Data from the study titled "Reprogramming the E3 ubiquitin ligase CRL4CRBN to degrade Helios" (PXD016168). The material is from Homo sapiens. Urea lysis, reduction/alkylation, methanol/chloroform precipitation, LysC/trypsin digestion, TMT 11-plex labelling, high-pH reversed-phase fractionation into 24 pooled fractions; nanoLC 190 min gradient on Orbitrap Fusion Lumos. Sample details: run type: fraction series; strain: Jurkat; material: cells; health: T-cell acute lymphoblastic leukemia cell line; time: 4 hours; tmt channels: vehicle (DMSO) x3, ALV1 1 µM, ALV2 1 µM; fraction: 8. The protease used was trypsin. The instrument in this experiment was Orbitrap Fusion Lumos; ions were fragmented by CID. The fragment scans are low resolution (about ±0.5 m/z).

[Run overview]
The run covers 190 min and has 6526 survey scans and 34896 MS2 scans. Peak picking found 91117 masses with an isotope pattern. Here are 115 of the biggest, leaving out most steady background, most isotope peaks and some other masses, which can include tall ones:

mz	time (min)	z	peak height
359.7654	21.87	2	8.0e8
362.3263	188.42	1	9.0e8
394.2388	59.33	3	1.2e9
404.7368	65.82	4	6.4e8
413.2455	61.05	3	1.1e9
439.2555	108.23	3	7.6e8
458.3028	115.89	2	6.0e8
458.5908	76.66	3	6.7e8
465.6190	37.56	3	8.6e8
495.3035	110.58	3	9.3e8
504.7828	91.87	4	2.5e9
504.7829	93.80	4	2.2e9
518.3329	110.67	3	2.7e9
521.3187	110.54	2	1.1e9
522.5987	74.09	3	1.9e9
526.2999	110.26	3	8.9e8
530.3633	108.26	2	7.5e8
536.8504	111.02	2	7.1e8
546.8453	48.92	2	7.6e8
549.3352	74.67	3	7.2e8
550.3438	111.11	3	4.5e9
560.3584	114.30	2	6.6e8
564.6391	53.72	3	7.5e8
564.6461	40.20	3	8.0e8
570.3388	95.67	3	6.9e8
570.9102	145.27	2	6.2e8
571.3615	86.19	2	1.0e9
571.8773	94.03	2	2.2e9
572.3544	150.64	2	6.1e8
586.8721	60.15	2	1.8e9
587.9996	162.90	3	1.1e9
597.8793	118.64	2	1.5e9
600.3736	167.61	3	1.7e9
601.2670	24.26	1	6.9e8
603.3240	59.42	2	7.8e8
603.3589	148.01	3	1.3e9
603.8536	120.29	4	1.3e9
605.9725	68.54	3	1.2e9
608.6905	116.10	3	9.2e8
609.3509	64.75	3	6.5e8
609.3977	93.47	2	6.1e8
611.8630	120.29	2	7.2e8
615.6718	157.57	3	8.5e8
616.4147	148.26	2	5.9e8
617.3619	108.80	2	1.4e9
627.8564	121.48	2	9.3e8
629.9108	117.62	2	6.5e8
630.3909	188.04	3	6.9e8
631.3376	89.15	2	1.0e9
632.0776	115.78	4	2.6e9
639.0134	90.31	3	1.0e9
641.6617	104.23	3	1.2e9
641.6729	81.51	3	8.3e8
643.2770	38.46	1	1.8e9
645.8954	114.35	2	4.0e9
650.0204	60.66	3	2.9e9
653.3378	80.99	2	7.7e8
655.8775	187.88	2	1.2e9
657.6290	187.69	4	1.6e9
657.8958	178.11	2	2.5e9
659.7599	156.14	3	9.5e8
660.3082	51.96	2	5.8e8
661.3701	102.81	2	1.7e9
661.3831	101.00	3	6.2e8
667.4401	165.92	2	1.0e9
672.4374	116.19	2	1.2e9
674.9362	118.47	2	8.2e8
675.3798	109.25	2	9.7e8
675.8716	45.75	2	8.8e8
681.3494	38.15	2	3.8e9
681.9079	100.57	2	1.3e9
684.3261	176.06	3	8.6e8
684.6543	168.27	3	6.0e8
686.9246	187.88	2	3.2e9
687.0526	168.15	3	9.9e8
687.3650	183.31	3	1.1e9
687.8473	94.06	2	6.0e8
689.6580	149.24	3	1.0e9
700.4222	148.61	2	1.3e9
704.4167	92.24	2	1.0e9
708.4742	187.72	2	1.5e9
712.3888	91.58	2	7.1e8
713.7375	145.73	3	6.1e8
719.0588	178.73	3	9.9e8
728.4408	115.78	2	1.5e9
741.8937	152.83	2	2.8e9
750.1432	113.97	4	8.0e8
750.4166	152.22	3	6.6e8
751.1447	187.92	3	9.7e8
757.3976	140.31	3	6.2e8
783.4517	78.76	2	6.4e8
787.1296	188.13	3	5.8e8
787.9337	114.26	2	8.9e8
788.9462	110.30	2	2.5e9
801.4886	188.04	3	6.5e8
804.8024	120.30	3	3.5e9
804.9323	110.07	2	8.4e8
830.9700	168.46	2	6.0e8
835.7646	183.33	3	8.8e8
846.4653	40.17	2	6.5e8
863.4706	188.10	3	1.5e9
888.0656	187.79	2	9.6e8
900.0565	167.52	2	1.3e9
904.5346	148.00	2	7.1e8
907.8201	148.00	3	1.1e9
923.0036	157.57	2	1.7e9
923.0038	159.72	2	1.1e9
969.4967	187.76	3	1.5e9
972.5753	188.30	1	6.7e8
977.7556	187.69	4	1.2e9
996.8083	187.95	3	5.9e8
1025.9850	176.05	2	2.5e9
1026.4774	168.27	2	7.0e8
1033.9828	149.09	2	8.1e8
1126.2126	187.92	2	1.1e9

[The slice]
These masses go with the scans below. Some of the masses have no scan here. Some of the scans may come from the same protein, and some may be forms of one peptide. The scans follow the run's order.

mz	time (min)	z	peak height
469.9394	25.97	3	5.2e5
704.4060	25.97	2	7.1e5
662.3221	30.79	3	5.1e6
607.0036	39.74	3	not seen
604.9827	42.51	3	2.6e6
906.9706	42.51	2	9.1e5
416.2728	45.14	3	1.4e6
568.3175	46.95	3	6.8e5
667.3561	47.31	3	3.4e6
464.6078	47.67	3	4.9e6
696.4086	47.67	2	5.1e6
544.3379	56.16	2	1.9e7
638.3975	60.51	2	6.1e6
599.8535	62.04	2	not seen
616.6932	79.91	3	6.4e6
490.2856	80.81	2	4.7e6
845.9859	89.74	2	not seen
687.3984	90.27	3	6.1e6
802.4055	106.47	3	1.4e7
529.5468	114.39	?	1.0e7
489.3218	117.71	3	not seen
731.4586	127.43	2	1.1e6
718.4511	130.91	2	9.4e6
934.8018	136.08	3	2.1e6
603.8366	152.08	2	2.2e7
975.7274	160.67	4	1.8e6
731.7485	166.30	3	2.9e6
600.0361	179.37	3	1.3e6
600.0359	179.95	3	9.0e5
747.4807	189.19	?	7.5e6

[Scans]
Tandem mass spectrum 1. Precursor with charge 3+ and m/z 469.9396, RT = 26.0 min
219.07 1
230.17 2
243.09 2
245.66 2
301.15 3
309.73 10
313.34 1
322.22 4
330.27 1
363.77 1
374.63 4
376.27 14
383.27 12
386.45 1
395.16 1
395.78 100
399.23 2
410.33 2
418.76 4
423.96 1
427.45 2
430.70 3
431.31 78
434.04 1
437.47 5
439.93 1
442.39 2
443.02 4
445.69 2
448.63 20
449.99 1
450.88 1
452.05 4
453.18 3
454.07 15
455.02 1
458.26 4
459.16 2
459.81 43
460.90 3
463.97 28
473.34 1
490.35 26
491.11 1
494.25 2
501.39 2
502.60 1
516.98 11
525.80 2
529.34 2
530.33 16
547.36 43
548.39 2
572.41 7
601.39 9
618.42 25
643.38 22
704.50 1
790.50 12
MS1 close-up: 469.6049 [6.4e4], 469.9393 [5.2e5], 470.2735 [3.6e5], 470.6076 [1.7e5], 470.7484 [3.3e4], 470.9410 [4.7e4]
Proposed sequence: [TMT6plex]-VTAAAM[Oxidation]AGNK[TMT6plex] [firm, 99%]
Source protein: Nucleoprotein TPR (TPR, P12270)
Peak identities: b6^2+ = 395.78, b7^2+ = 431.31, y3 = 547.36, b8^2+ = 459.81, prec-18^3+ = 463.97, y2 = 490.35, y4 = 618.42, b5 = 643.38, y3-17 = 530.33, y7^2+ = 454.07, y1 = 376.27, y5^2+ = 383.27, b6 = 790.50, b9^2+ = 516.98, y4^2+ = 309.73, y4-17 = 601.39, b4 = 572.41, y6^2+ = 418.76, b5^2+ = 322.22, b3 = 501.39, y3 iso1 = 548.39

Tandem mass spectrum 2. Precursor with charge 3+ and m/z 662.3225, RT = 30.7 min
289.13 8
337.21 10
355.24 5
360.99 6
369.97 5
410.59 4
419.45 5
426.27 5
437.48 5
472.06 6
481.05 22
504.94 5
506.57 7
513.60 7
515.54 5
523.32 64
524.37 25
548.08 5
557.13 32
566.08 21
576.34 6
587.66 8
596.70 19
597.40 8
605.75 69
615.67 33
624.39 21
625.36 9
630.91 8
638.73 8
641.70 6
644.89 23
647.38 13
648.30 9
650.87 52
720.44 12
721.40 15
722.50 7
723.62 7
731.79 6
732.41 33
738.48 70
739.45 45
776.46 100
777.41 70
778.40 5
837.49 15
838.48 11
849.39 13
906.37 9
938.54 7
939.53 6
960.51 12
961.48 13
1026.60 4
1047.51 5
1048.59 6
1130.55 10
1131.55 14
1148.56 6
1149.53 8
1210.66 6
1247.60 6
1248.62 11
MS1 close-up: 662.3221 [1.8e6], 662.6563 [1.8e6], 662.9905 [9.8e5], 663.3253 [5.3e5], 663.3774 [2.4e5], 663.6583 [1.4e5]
Proposed sequence: [TMT6plex]-WC[Carbamidomethyl]AEPSSTVNTPHNR [firm, 99%]
Source protein: Zinc finger and BTB domain-containing protein 1 (ZBTB1, Q9Y2K1)
Peak identities: b4 = 776.46, y6 = 738.48, y11^2+ = 605.75, y4 = 523.32, b9-18^2+ = 615.67, y10^2+ = 557.13, b8-18^2+ = 566.08, y5 = 624.39, y6-17 = 721.40, y7 = 837.49, b3 = 647.38, b13^2+ = 849.39, b6 = 960.51, y6-18 = 720.44, b8-18 = 1130.55, b14^2+ = 906.37, y5 iso1 = 625.36, y2 = 289.13, y6-17 iso1 = 722.50, y9^2+ = 513.60, y8 = 938.54, b8 = 1148.56, b2 = 576.34, b9 = 1247.60, b7 = 1047.51, y6^2+ = 369.97, y7^2+ = 419.45, y3 = 426.27

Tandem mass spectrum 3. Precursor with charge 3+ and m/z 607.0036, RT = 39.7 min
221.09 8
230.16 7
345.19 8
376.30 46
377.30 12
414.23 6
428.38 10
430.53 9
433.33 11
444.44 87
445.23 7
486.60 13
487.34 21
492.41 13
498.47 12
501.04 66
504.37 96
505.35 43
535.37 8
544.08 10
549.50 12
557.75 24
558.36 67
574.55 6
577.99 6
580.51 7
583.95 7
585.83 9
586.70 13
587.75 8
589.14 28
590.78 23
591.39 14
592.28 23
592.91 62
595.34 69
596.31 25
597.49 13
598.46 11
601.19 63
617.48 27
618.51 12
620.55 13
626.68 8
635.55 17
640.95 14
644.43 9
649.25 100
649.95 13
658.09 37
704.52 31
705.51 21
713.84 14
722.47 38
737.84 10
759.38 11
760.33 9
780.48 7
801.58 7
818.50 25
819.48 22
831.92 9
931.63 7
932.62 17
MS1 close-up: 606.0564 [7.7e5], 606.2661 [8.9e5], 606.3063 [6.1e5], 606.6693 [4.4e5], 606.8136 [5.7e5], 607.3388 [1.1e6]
Proposed sequence: [TMT6plex]-DNHYQINSIQK[TMT6plex] selected as M+1 [firm, 99%]
Source protein: Zinc finger and BTB domain-containing protein 1 (ZBTB1, Q9Y2K1)
Peak identities: y2 = 504.37, b5^2+ = 444.44, b6^2+ = 501.04, y1 = 376.30, y2 iso1 = 505.35, b9^2+ = 658.09, y4 = 704.52, y3 = 617.48, y5 = 818.50, b7^2+ = 557.75, b8-18^2+ = 592.28, y2-17 = 487.34, y3 iso1 = 618.51, y1 iso1 = 377.30, b4 = 759.38, b1 = 345.19, y5-17 = 801.58, b2^2+ = 230.16, y6 = 931.63

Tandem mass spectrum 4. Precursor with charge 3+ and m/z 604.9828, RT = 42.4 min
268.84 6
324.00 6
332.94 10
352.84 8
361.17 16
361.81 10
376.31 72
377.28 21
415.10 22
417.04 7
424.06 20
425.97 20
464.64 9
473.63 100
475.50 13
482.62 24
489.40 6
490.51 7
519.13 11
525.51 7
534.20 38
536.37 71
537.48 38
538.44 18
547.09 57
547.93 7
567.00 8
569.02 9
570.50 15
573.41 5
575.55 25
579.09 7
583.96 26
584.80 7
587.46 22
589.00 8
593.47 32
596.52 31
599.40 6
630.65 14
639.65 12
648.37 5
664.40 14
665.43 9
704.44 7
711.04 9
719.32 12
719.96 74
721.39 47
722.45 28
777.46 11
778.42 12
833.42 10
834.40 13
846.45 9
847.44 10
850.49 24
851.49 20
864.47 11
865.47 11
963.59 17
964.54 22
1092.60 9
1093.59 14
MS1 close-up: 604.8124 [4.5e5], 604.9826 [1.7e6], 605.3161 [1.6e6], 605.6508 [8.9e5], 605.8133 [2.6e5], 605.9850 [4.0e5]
Proposed sequence: [TMT6plex]-AGFNGTSVEGQC[Carbamidomethyl]K[TMT6plex] [firm, 99%]
Source protein: Mitogen-activated protein kinase kinase kinase 4 (MAP3K4, Q9Y6R4)
Peak identities: b8-18^2+ = 473.63, y1 = 376.31, y2 = 536.37, b9^2+ = 547.09, y4 = 721.39, y4 iso1 = 722.45, b10^2+ = 575.55, y5 = 850.49, b8^2+ = 482.62, y1 iso1 = 377.28, y5^2+ = 425.97, b8 = 963.59, y3 = 664.40, y6^2+ = 475.50, b12^2+ or y11-18^2+ = 719.32, b11^2+ = 639.65, b6 = 777.46, b7 = 864.47, y7^2+ = 519.13, y3^2+ = 332.94, y5-17 = 833.42, b7-18 = 846.45, b9 = 1092.60, y9-18^2+ = 589.00, y4-17 = 704.44, y2^2+ = 268.84, a5 = 648.37

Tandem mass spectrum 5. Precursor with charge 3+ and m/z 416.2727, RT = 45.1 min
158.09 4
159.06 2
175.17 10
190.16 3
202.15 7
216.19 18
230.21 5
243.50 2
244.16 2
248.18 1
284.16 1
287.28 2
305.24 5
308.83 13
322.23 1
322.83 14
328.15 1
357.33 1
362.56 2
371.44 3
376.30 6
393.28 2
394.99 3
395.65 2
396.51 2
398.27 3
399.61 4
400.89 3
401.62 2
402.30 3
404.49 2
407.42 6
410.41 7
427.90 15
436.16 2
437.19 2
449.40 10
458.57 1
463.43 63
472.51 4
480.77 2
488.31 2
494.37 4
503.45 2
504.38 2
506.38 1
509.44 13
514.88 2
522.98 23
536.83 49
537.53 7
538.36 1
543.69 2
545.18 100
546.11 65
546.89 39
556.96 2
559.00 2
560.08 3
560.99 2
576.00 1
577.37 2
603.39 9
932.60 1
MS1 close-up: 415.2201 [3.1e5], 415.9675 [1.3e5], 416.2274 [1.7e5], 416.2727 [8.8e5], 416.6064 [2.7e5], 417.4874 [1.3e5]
Proposed sequence: [TMT6plex]-GK[TMT6plex]PLAFR [firm, 99%]
Source protein: Methylmalonic aciduria type A protein, mitochondrial (MMAA, Q8IVH4)
Peak identities: b5^2+ = 463.43, b6^2+ = 536.83, b4^2+ = 427.90, b2^2+ = 322.83, y1 = 175.17, y5 = 603.39, prec-18^3+ = 410.41, y2-17 = 305.24, y1-17 = 158.09, b3^2+ = 371.44, y6^2+ = 480.77

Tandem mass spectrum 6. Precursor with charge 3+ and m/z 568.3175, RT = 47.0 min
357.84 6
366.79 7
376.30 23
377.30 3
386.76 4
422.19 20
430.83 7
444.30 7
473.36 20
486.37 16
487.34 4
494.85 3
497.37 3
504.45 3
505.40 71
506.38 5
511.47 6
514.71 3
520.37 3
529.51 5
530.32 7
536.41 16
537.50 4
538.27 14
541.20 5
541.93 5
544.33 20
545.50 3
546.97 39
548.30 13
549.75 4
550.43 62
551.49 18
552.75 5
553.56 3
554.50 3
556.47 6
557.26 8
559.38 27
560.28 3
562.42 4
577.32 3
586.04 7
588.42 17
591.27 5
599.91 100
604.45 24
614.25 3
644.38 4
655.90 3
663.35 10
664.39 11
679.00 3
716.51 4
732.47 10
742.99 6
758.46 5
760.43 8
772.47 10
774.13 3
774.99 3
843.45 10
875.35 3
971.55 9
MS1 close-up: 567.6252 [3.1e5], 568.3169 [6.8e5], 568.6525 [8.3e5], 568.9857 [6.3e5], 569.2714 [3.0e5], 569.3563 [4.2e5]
Proposed sequence: [TMT6plex]-DALDQAQQVEK[TMT6plex] [firm, 99%]
Source protein: CAP-Gly domain-containing linker protein 2 (CLIP2, Q9UDT6)
Peak identities: b9^2+ = 599.91, y2 = 505.40, b8^2+ = 550.43, y3 = 604.45, y1 = 376.30, b7^2+ = 486.37, b10^2+ = 664.39, y4 = 732.47, b6 = 843.45, b5 = 772.47, b7 = 971.55, y5^2+ = 430.83, y7^2+ = 530.32, y2 iso1 = 506.38, b3 = 529.51, b5^2+ = 386.76, y1 iso1 = 377.30

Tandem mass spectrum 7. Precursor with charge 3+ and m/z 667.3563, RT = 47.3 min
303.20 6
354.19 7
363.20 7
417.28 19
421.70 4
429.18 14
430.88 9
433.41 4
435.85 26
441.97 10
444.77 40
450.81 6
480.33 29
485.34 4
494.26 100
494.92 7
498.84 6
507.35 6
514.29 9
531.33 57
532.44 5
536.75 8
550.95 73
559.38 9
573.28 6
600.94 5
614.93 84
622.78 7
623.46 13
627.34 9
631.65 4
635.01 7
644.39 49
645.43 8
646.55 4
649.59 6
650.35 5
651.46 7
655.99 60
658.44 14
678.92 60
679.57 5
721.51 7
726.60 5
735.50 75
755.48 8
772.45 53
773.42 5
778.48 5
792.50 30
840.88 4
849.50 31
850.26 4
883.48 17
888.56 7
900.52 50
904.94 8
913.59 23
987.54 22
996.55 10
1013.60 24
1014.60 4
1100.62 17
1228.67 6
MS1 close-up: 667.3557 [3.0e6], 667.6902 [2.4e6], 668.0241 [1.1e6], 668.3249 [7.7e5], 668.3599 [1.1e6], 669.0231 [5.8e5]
Proposed sequence: [TMT6plex]-PSHSSYVLQQLNNQR [firm, 99%]
Source protein: Zinc finger and BTB domain-containing protein 1 (ZBTB1, Q9Y2K1)
Peak identities: b7^2+ = 494.26, b9^2+ = 614.93, b11^2+ = 735.50, b8^2+ = 550.95, b10^2+ = 678.92, y4 = 531.33, y6 = 772.45, y7 = 900.52, y5 = 644.39, b6^2+ = 444.77, b13^2+ = 849.50, b12^2+ = 792.50, y8 = 1013.60, b14^2+ = 913.59, b7 = 987.54, y3 = 417.28, b8 = 1100.62, y7-17 = 883.48, y8-17 = 996.55, y4-17 = 514.29, y5-17 = 627.34, b14-18^2+ or b14-17^2+ = 904.94, y5 iso1 = 645.43, y6-17 = 755.48, b6 = 888.56, b5^2+ = 363.20, y2 = 303.20, b9 = 1228.67, y8^2+ = 507.35, y7^2+ = 450.81, y6 iso1 = 773.42, y4 iso1 = 532.44, y8 iso1 = 1014.60, b7-18^2+ = 485.34

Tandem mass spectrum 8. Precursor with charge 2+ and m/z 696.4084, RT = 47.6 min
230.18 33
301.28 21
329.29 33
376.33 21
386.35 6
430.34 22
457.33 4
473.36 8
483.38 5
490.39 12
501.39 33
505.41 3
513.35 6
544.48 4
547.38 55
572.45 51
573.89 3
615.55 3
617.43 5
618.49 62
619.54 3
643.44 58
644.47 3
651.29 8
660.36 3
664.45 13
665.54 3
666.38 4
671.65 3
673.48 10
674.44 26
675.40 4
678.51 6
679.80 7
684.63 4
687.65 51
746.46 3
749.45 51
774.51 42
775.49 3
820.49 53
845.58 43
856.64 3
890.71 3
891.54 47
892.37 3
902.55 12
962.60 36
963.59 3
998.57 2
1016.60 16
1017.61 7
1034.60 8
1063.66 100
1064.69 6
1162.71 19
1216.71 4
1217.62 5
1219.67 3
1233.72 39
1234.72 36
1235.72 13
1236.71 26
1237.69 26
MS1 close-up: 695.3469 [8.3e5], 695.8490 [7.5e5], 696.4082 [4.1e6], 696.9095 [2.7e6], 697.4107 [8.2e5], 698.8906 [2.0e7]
Compared with scan 1, this peptide measures about 15.99 Da lighter. Recurring here: that scan's b3, b4, b5, y1, y2, y3 and y4. Shifted by that mass: that scan's b6 to 774.51.
Proposed sequence: [TMT6plex]-VTAAAMAGNK[TMT6plex] [firm, 99%]
Source protein: Nucleoprotein TPR (TPR, P12270)
Peak identities: y9 = 1063.66, y4 = 618.49, b5 = 643.44, y3 = 547.38, y6 = 820.49, b4 = 572.45, prec-18^2+ = 687.65, y5 = 749.45, y7 = 891.54, b7 = 845.58, b6 = 774.51, y8 = 962.60, b3 = 501.39, b1 = 329.29, b2 = 430.34, y1 = 376.33, a1 = 301.28, b9 = 1016.60, b8 = 902.55, y2 = 490.39, a3 or y2-17 = 473.36, b9 iso1 = 1017.61, y9 iso1 = 1064.69, b3-18 = 483.38, a4 = 544.48, a6 = 746.46, a5 = 615.55, y8 iso1 = 963.59, b5 iso1 = 644.47, y7 iso1 = 892.37, b6 iso1 = 775.49, y4 iso1 = 619.54, b9-18 = 998.57

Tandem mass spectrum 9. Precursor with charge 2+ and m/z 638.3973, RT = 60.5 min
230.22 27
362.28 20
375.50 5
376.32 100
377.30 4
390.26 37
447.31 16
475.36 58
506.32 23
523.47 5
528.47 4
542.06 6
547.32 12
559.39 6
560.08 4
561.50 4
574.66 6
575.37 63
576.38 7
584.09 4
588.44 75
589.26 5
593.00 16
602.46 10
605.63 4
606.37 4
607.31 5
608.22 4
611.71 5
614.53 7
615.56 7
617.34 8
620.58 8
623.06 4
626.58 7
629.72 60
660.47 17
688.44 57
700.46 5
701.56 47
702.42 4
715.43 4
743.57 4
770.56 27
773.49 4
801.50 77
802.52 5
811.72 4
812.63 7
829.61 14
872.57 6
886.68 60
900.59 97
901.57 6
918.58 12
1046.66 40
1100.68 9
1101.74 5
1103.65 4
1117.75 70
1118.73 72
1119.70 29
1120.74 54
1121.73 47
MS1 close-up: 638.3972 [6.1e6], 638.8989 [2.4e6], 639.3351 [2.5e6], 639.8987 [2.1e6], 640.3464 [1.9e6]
Proposed sequence: [TMT6plex]-C[Carbamidomethyl]GQILVK[TMT6plex] [firm, 99%]
Source protein: Zinc finger and BTB domain-containing protein 1 (ZBTB1, Q9Y2K1)
Peak identities: y1 = 376.32, b6 = 900.59, b5 = 801.50, y3 = 588.44, b3 = 575.37, y6 = 886.68, prec-18^2+ = 629.72, y2 = 475.36, b4 = 688.44, y4 = 701.56, b1 = 390.26, a1 = 362.28, a4 = 660.47, b2 = 447.31, y5 = 829.61, a3 = 547.32, y5-17 = 812.63, b3 iso1 = 576.38, a6 = 872.57, b6 iso1 = 901.57, y3 iso1 = 589.26, b5 iso1 = 802.52, a5 = 773.49, y1 iso1 = 377.30, y4 iso1 = 702.42

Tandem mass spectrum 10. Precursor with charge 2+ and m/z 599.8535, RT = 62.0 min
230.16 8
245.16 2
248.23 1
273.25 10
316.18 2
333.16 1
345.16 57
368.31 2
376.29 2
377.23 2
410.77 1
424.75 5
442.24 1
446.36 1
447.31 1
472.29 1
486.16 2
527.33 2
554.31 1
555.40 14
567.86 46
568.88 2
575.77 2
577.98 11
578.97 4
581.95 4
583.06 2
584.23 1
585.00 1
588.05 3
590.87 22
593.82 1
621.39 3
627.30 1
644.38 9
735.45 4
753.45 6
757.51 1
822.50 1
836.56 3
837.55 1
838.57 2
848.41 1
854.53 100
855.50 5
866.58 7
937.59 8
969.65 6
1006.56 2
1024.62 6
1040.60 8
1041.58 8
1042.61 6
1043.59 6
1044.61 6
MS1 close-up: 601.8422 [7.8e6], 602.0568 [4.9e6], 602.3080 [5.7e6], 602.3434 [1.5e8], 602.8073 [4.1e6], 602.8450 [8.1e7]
Proposed sequence: [TMT6plex]-DPLPTIASR [firm, 99%]
Source protein: Large ribosomal subunit protein mL37 (MRPL37, Q9BZE1)
Peak identities: y8 = 854.53, b1 = 345.16, prec-18^2+ = 590.87, b3 = 555.40, y6 = 644.38, b7 = 937.59, b6 = 866.58, b5 = 753.45, b8 = 1024.62, y8 iso1 = 855.50, b5-18 = 735.45, y8-18 = 836.56, a3 = 527.33, y3-17 = 316.18

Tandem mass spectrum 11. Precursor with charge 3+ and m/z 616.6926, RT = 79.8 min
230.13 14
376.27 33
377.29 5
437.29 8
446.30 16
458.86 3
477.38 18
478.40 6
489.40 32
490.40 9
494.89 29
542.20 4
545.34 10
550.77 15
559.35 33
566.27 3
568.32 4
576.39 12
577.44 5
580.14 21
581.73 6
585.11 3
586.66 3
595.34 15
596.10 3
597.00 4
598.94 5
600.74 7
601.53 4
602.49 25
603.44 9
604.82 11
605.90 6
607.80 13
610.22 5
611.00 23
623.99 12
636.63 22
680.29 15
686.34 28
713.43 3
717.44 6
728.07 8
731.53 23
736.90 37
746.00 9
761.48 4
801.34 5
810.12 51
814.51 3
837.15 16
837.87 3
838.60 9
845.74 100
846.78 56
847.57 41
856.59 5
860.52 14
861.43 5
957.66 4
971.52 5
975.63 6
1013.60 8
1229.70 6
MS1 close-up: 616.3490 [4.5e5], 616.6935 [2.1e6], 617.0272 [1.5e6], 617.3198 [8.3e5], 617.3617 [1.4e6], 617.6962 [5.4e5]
Proposed sequence: [TMT6plex]-PYLNRDEEIIK[TMT6plex] [firm, 99%]
Source protein: Protein DENND6A (DENND6A, Q8IWF6)
Peak identities: b10^2+ = 736.90, y1 = 376.27, b7^2+ = 559.35, y2 = 489.40, b6^2+ = 494.89, y3 = 602.49, prec-18^3+ = 611.00, y4 = 731.53, b9^2+ or y9^2+ = 680.29, b7-17^2+ or b7-18^2+ = 550.77, y5 = 860.52, b8^2+ = 623.99, b5^2+ = 437.29, b10-18^2+ = 728.07, y6 = 975.63, b4 = 717.44, y5 iso1 = 861.43, y1 iso1 = 377.29, b6-17 = 971.52, y10^2+ = 761.48, y7^2+ = 566.27, y4-18 = 713.43

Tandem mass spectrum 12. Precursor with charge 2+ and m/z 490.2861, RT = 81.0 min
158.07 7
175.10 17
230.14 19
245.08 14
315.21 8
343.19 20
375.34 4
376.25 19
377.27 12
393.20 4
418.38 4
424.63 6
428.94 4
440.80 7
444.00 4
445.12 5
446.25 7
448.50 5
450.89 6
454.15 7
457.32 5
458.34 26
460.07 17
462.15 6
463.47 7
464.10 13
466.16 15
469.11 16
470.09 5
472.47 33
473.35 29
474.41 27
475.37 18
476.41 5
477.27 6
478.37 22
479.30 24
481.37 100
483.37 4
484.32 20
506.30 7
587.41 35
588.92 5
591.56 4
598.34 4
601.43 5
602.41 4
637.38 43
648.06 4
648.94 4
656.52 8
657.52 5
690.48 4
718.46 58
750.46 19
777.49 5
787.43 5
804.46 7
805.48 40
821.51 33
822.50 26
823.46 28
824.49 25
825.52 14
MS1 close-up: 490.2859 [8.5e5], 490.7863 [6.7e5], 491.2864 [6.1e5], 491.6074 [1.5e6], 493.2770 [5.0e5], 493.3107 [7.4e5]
Proposed sequence: unassigned

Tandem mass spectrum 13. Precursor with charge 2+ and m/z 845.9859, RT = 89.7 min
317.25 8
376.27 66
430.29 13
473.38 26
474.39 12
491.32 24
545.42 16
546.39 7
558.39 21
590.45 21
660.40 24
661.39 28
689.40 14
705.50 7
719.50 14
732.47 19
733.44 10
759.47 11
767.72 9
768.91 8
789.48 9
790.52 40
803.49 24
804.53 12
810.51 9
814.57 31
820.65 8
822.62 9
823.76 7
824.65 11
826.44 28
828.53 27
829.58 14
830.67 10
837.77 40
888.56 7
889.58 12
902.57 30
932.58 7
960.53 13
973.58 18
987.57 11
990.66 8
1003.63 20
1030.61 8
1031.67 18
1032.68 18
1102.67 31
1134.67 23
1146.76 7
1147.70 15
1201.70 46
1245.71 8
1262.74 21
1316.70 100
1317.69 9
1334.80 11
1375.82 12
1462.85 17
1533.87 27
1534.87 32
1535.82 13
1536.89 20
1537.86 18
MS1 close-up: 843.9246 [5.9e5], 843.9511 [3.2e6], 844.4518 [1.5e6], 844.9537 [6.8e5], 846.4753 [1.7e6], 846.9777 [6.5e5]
Proposed sequence: [TMT6plex]-SLDDVSLASTPK[TMT6plex] [firm, 99%]
Source protein: Nucleoprotein TPR (TPR, P12270)
Peak identities: y1 = 376.27, y4 = 661.39, y6-17 or b6-18 = 828.53, y2 = 473.38, b4 = 660.40, y5 = 732.47, y8 = 1031.67, b3 = 545.42, b2 = 430.29, b5 = 759.47, y5 iso1 = 733.44, b1 = 317.25, b8 = 1030.61, y7 = 932.58, b3 iso1 = 546.39, y9 = 1146.76

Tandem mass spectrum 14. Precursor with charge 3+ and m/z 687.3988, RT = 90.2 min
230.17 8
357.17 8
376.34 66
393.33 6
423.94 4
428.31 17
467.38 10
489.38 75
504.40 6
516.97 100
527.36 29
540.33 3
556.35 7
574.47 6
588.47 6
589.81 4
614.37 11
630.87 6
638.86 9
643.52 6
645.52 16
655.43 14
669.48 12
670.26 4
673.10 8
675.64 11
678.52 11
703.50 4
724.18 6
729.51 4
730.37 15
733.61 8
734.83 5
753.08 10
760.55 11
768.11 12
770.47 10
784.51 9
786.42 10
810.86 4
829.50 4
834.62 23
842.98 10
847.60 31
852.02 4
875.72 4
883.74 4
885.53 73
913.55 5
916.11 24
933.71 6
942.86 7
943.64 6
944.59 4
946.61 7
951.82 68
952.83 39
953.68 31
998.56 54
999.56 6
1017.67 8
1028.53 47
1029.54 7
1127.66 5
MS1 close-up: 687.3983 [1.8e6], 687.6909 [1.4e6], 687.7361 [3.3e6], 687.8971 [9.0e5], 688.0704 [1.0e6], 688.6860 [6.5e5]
Proposed sequence: [TMT6plex]-YYVEEDVSIK[TMT6plex]K[TMT6plex] [firm, 99%]
Source protein: Zinc finger and BTB domain-containing protein 1 (ZBTB1, Q9Y2K1)
Peak identities: y5^2+ = 516.97, y1 = 376.34, b6 = 1028.53, b3 = 655.43, y4^2+ = 467.38, y9^2+ = 753.08, b10^2+ = 842.98, y7^2+ = 638.86, b4 = 784.51, y2 = 733.61, b2 = 556.35, b6 iso1 = 1029.54, b1 = 393.33, y6^2+ = 574.47, y4 = 933.71, b5 = 913.55, b7 = 1127.66, y3^2+ = 423.94, y8^2+ = 703.50

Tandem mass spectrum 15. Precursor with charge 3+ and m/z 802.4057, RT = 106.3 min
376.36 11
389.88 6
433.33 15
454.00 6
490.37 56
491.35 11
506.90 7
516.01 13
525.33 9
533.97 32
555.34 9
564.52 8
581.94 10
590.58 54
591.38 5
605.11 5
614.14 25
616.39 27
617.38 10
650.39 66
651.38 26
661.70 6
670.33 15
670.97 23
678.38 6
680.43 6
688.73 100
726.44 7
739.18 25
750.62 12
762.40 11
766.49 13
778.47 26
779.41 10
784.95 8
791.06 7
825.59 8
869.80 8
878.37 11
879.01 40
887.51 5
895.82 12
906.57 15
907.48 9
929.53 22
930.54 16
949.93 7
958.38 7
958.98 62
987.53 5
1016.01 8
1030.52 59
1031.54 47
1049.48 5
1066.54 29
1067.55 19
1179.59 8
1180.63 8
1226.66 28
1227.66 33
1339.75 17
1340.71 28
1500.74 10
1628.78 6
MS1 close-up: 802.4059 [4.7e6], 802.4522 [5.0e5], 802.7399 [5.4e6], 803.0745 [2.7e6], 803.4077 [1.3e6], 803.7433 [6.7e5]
Proposed sequence: [TMT6plex]-AEWPSETPVLC[Carbamidomethyl]QQC[Carbamidomethyl]GGK[TMT6plex] [firm, 99%]
Source protein: (E3-independent) E2 ubiquitin-conjugating enzyme (UBE2O, Q9C0C9)
Peak identities: y10^2+ = 688.73, y4 = 650.39, b7 = 1030.52, y3 = 490.37, y8^2+ = 590.58, b7 iso1 = 1031.54, y7^2+ = 533.97, y7 = 1066.54, b9 = 1226.66, b3 = 616.39, y5 = 778.47, y4 iso1 = 651.38, b9^2+ = 614.14, y11^2+ = 739.18, b6 = 929.53, y7 iso1 = 1067.55, b10 = 1339.75, b6 iso1 = 930.54, y2 = 433.33, b10^2+ = 670.33, y6 = 906.57, b7^2+ = 516.01, b11^2+ = 750.62, y14^2+ = 895.82, y3 iso1 = 491.35, y1 = 376.36, b13^2+ = 878.37, b3 iso1 = 617.38, y5 iso1 = 779.41, b8-18^2+ = 555.34, y6 iso1 = 907.48, y8 = 1179.59, b8^2+ = 564.52, b14^2+ = 958.38, y6^2+ = 454.00, y5^2+ = 389.88, y7-17 = 1049.48

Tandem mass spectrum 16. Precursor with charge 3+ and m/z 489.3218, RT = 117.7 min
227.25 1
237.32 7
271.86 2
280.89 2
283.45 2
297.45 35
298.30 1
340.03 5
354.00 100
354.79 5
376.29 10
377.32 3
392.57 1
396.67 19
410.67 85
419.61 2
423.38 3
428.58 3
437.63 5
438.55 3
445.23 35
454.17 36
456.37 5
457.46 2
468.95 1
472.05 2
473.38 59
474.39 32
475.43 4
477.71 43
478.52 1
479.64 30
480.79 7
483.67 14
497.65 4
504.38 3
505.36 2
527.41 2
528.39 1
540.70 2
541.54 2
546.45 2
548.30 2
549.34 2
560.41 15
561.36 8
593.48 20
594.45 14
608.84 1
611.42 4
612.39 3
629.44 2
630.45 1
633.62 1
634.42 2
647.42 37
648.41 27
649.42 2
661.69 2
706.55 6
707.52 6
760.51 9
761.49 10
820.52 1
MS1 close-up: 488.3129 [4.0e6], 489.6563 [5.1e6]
Proposed sequence: [TMT6plex]-LLHLLSSPK[TMT6plex] [firm, 99%]
Source protein: Importin subunit alpha-5 (KPNA1, P52294) (or a close relative)
Peak identities: b4^2+ = 354.00, b5^2+ = 410.67, y2 = 473.38, y4 = 647.42, b6^2+ = 454.17, b3^2+ = 297.45, b3 = 593.48, y3 = 560.41, prec-18^3+ = 483.67, y1 = 376.29, y5 = 760.51, y2^2+ = 237.32, b4 = 706.55, y1 iso1 = 377.32, y4-18 = 629.44

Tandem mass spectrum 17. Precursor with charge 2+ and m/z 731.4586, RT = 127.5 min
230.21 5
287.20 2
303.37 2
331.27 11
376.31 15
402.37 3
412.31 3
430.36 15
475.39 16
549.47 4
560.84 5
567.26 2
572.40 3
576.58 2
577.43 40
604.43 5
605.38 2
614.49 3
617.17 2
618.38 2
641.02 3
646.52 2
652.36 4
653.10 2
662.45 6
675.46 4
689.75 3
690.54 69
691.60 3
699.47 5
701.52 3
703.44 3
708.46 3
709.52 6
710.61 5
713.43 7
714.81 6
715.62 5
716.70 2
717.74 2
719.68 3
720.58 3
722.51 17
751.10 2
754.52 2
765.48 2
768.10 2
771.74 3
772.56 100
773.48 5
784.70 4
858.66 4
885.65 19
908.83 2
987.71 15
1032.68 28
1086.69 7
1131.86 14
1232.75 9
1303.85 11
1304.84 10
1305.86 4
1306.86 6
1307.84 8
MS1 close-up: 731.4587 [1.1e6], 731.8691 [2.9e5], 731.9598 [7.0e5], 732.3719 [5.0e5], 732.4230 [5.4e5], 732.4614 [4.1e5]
Proposed sequence: [TMT6plex]-TVFLPAEVK[TMT6plex] [firm, 99%]
Source protein: Leucine-rich repeat-containing protein 28 (LRRC28, Q86X40)
Peak identities: y5 = 772.56, b4 = 690.54, b3 = 577.43, y7 = 1032.68, y6 = 885.65, prec-18^2+ = 722.51, y2 = 475.39, b7 = 987.71, y1 = 376.31, b2 = 430.36, y8 = 1131.86, b1 = 331.27, b8 = 1086.69, y5 iso1 = 773.48, y3 = 604.43, y4 = 675.46, b6 = 858.66, a3 = 549.47, b4 iso1 = 691.60, b2-18 = 412.31, a2 = 402.37, y3 iso1 = 605.38, a1 = 303.37, y5-18 = 754.52

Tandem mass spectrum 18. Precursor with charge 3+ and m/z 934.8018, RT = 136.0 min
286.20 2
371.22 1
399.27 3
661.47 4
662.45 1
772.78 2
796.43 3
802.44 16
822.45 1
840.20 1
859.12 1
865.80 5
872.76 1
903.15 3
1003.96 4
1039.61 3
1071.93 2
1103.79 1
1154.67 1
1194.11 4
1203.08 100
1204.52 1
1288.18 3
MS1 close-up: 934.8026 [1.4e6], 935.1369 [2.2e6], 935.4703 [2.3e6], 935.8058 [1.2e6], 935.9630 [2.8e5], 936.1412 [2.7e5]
Proposed sequence: DLGLPTEAYISVEEVHDDGTPTSK[TMT6plex] [good, 90%]
Source protein: 26S proteasome non-ATPase regulatory subunit 7 (PSMD7, P51665)
Peak identities: y20^2+ = 1203.08, y20^3+ or y6-17 = 802.44, y14^2+ = 865.80, y4 = 661.47, y16^2+ = 1003.96, b4 = 399.27, b3 = 286.20, b20^2+ = 1071.93, y4 iso1 = 662.45

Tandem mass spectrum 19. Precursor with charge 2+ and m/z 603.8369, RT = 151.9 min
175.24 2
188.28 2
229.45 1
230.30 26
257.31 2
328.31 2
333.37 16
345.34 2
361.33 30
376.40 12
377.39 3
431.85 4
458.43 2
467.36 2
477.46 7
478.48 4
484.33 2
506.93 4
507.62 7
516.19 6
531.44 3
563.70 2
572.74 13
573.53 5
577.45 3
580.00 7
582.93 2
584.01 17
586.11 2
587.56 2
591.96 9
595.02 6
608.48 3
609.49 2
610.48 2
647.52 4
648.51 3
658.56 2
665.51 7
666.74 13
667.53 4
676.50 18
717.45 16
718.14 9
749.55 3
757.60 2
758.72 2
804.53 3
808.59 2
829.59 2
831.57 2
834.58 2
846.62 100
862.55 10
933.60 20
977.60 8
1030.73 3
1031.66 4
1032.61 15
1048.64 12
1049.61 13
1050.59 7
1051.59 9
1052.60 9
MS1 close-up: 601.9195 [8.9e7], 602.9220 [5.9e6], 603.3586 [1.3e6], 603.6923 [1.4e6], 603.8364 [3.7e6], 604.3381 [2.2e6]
Proposed sequence: [TMT6plex]-MPFAWAVR [firm, 98%]
Source protein: Dedicator of cytokinesis protein 10 (DOCK10, Q96BY6)
Peak identities: y7 = 846.62, b1 = 361.33, b6 = 933.60, b4 = 676.50, a1 = 333.37, b7 = 1032.61, b5 = 862.55, prec-18^2+ = 595.02, y6 = 749.55, a3 = 577.45, y4 = 531.44, y1 = 175.24, b3-18 = 587.56, y3 = 345.34

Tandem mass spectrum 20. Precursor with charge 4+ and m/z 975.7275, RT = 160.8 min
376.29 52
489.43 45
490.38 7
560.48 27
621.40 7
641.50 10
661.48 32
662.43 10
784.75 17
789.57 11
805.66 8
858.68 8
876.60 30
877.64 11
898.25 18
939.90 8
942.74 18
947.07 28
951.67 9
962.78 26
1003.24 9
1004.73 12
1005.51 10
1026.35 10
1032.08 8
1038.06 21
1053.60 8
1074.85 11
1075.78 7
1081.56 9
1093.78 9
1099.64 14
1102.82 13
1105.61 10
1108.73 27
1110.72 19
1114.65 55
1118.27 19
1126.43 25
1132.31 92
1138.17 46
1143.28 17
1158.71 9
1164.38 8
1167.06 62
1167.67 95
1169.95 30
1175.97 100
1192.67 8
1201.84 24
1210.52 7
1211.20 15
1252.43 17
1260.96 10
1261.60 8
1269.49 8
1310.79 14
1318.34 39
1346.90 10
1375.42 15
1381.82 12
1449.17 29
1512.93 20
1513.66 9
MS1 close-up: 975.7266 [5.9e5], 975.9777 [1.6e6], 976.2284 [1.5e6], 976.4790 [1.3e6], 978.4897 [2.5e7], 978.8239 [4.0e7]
Proposed sequence: none found

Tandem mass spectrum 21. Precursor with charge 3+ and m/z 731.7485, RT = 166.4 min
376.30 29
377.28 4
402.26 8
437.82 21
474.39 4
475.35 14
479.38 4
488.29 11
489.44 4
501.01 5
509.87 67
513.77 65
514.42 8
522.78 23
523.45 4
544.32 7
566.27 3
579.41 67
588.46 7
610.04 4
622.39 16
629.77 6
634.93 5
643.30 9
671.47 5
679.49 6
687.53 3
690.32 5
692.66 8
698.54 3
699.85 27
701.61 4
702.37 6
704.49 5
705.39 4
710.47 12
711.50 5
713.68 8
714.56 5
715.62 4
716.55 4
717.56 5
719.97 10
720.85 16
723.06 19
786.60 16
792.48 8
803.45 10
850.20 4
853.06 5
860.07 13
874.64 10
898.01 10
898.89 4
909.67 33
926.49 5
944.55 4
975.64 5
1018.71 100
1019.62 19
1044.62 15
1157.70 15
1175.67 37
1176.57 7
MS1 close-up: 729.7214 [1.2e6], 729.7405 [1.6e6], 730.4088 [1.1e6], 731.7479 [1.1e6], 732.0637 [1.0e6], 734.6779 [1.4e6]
Proposed sequence: [TMT6plex]-EM[Oxidation]ALLATSLPEGIM[Oxidation]VK[TMT6plex] [firm, 99%]
Source protein: (E3-independent) E2 ubiquitin-conjugating enzyme (UBE2O, Q9C0C9)
Peak identities: y7 = 1018.71, b9-18^2+ = 579.41, y7^2+ = 509.87, b9 = 1175.67, b15^2+ = 909.67, y1 = 376.30, b8-18^2+ = 522.78, b6^2+ = 437.82, y7 iso1 = 1019.62, y3 = 622.39, b12-18^2+ = 720.85, b13^2+ = 786.60, b8-18 = 1044.62, b9-18 = 1157.70, y2 = 475.35, b14^2+ = 860.07, b2-18 = 488.29, b5 = 803.45, b6 = 874.64, b11-18^2+ = 692.66, y5 = 792.48, b5^2+ = 402.26, b9^2+ = 588.46, b9 iso1 = 1176.57, y4-18 = 717.56, b7 = 975.64, b4 = 690.32, y9^2+ = 610.04, b2-18 iso1 = 489.44, y1 iso1 = 377.28, y8^2+ = 566.27

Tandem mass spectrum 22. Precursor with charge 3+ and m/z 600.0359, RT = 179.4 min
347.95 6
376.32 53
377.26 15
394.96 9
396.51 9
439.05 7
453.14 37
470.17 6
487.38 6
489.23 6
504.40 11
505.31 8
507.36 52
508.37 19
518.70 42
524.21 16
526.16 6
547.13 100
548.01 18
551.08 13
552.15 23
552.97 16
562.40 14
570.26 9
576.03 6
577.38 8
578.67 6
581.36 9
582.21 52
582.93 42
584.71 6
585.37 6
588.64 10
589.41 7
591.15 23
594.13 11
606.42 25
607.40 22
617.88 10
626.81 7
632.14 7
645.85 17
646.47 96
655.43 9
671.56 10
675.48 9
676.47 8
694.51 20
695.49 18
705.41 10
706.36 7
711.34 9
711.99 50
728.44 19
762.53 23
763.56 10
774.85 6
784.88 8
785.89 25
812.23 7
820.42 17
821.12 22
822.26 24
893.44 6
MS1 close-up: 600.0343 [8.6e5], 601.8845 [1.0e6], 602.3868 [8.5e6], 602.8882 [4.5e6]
Proposed sequence: [TMT6plex]-TLHLPIMGVVMK[TMT6plex] selected as M+1 [firm, 99%]
Source protein: Protein DENND6A (DENND6A, Q8IWF6)
Peak identities: b8^2+ = 547.13, y1 = 376.32, y2 = 507.36, b7^2+ = 518.70, b6^2+ = 453.14, y3 = 606.42, y5 = 762.53, b4 = 694.51, y2 iso1 = 508.37, b10^2+ = 645.85, y1 iso1 = 377.26, y4 = 705.41, y5 iso1 = 763.56, b3 = 581.36, b5^2+ = 396.51, y6 = 893.44, b4^2+ = 347.95

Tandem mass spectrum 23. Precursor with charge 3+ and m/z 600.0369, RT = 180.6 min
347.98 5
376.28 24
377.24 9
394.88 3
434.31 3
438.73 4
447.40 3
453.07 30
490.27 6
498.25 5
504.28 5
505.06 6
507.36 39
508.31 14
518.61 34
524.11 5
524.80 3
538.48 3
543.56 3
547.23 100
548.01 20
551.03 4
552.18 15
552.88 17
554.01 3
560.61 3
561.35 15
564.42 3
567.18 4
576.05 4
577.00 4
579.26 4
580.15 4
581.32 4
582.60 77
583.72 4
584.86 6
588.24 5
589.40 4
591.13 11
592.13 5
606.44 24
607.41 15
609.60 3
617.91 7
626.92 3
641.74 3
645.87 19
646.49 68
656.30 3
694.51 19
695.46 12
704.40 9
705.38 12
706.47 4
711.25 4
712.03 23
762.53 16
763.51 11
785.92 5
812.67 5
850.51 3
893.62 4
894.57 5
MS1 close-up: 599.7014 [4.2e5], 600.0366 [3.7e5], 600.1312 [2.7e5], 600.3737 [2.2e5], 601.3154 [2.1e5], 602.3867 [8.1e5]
Proposed sequence: [TMT6plex]-TLHLPIMGVVMK[TMT6plex] selected as M+1 [firm, 99%]
Source protein: Protein DENND6A (DENND6A, Q8IWF6)
Peak identities: b8^2+ = 547.23, y2 = 507.36, b7^2+ = 518.61, b6^2+ = 453.07, y1 = 376.28, y3 = 606.44, b4 = 694.51, b10^2+ = 645.87, y5 = 762.53, y8^2+ = 552.18, y2 iso1 = 508.31, y4 = 705.38, y1 iso1 = 377.24, y4 iso1 = 706.47, y6 = 893.62, y6^2+ = 447.40

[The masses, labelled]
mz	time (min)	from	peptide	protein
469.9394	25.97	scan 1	[TMT6plex]-VTAAAM[Oxidation]AGNK[TMT6plex]	TPR
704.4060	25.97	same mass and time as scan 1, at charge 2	[TMT6plex]-VTAAAM[Oxidation]AGNK[TMT6plex]	TPR
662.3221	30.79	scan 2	[TMT6plex]-WC[Carbamidomethyl]AEPSSTVNTPHNR	ZBTB1
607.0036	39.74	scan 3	[TMT6plex]-DNHYQINSIQK[TMT6plex] selected as M+1	ZBTB1
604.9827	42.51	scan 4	[TMT6plex]-AGFNGTSVEGQC[Carbamidomethyl]K[TMT6plex]	MAP3K4
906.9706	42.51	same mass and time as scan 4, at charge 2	[TMT6plex]-AGFNGTSVEGQC[Carbamidomethyl]K[TMT6plex]	MAP3K4
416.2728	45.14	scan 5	[TMT6plex]-GK[TMT6plex]PLAFR	MMAA
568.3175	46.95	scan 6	[TMT6plex]-DALDQAQQVEK[TMT6plex]	CLIP2
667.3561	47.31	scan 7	[TMT6plex]-PSHSSYVLQQLNNQR	ZBTB1
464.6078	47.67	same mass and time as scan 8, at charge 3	[TMT6plex]-VTAAAMAGNK[TMT6plex]	TPR
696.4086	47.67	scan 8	[TMT6plex]-VTAAAMAGNK[TMT6plex]	TPR
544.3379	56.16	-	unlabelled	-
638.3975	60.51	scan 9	[TMT6plex]-C[Carbamidomethyl]GQILVK[TMT6plex]	ZBTB1
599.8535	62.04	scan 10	[TMT6plex]-DPLPTIASR	MRPL37
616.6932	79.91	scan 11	[TMT6plex]-PYLNRDEEIIK[TMT6plex]	DENND6A
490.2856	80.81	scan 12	unlabelled	-
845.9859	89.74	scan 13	[TMT6plex]-SLDDVSLASTPK[TMT6plex]	TPR
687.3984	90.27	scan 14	[TMT6plex]-YYVEEDVSIK[TMT6plex]K[TMT6plex]	ZBTB1
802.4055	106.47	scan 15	[TMT6plex]-AEWPSETPVLC[Carbamidomethyl]QQC[Carbamidomethyl]GGK[TMT6plex]	UBE2O
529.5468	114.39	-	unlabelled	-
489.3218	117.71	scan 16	[TMT6plex]-LLHLLSSPK[TMT6plex]	KPNA1 (or a close relative)
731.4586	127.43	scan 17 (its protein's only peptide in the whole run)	[TMT6plex]-TVFLPAEVK[TMT6plex]	LRRC28 (rests on one peptide)
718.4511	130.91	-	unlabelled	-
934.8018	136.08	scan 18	DLGLPTEAYISVEEVHDDGTPTSK[TMT6plex]	PSMD7
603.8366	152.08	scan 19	[TMT6plex]-MPFAWAVR	DOCK10
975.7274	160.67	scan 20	unlabelled	-
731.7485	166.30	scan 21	[TMT6plex]-EM[Oxidation]ALLATSLPEGIM[Oxidation]VK[TMT6plex]	UBE2O
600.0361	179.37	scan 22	[TMT6plex]-TLHLPIMGVVMK[TMT6plex] selected as M+1	DENND6A
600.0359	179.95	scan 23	[TMT6plex]-TLHLPIMGVVMK[TMT6plex] selected as M+1	DENND6A
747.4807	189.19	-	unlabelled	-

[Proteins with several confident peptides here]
- Scans 1, 8 and 13: 2 peptides of Nucleoprotein TPR (TPR, P12270). These scans cover residues 632-643 and 1681-1690 of its 2363 residues.
- Scans 2, 3, 7, 9 and 14: 5 peptides of Zinc finger and BTB domain-containing protein 1 (ZBTB1, Q9Y2K1). These scans cover residues 4-18, 159-173, 372-382, 453-459 and 513-523 of its 713 residues.
- Scans 11, 22 and 23: 2 peptides of Protein DENND6A (DENND6A, Q8IWF6). These scans cover residues 222-233 and 407-417 of its 608 residues.
- Scans 15 and 21: 2 peptides of (E3-independent) E2 ubiquitin-conjugating enzyme (UBE2O, Q9C0C9). These scans cover residues 900-916 and 961-976 of its 1292 residues.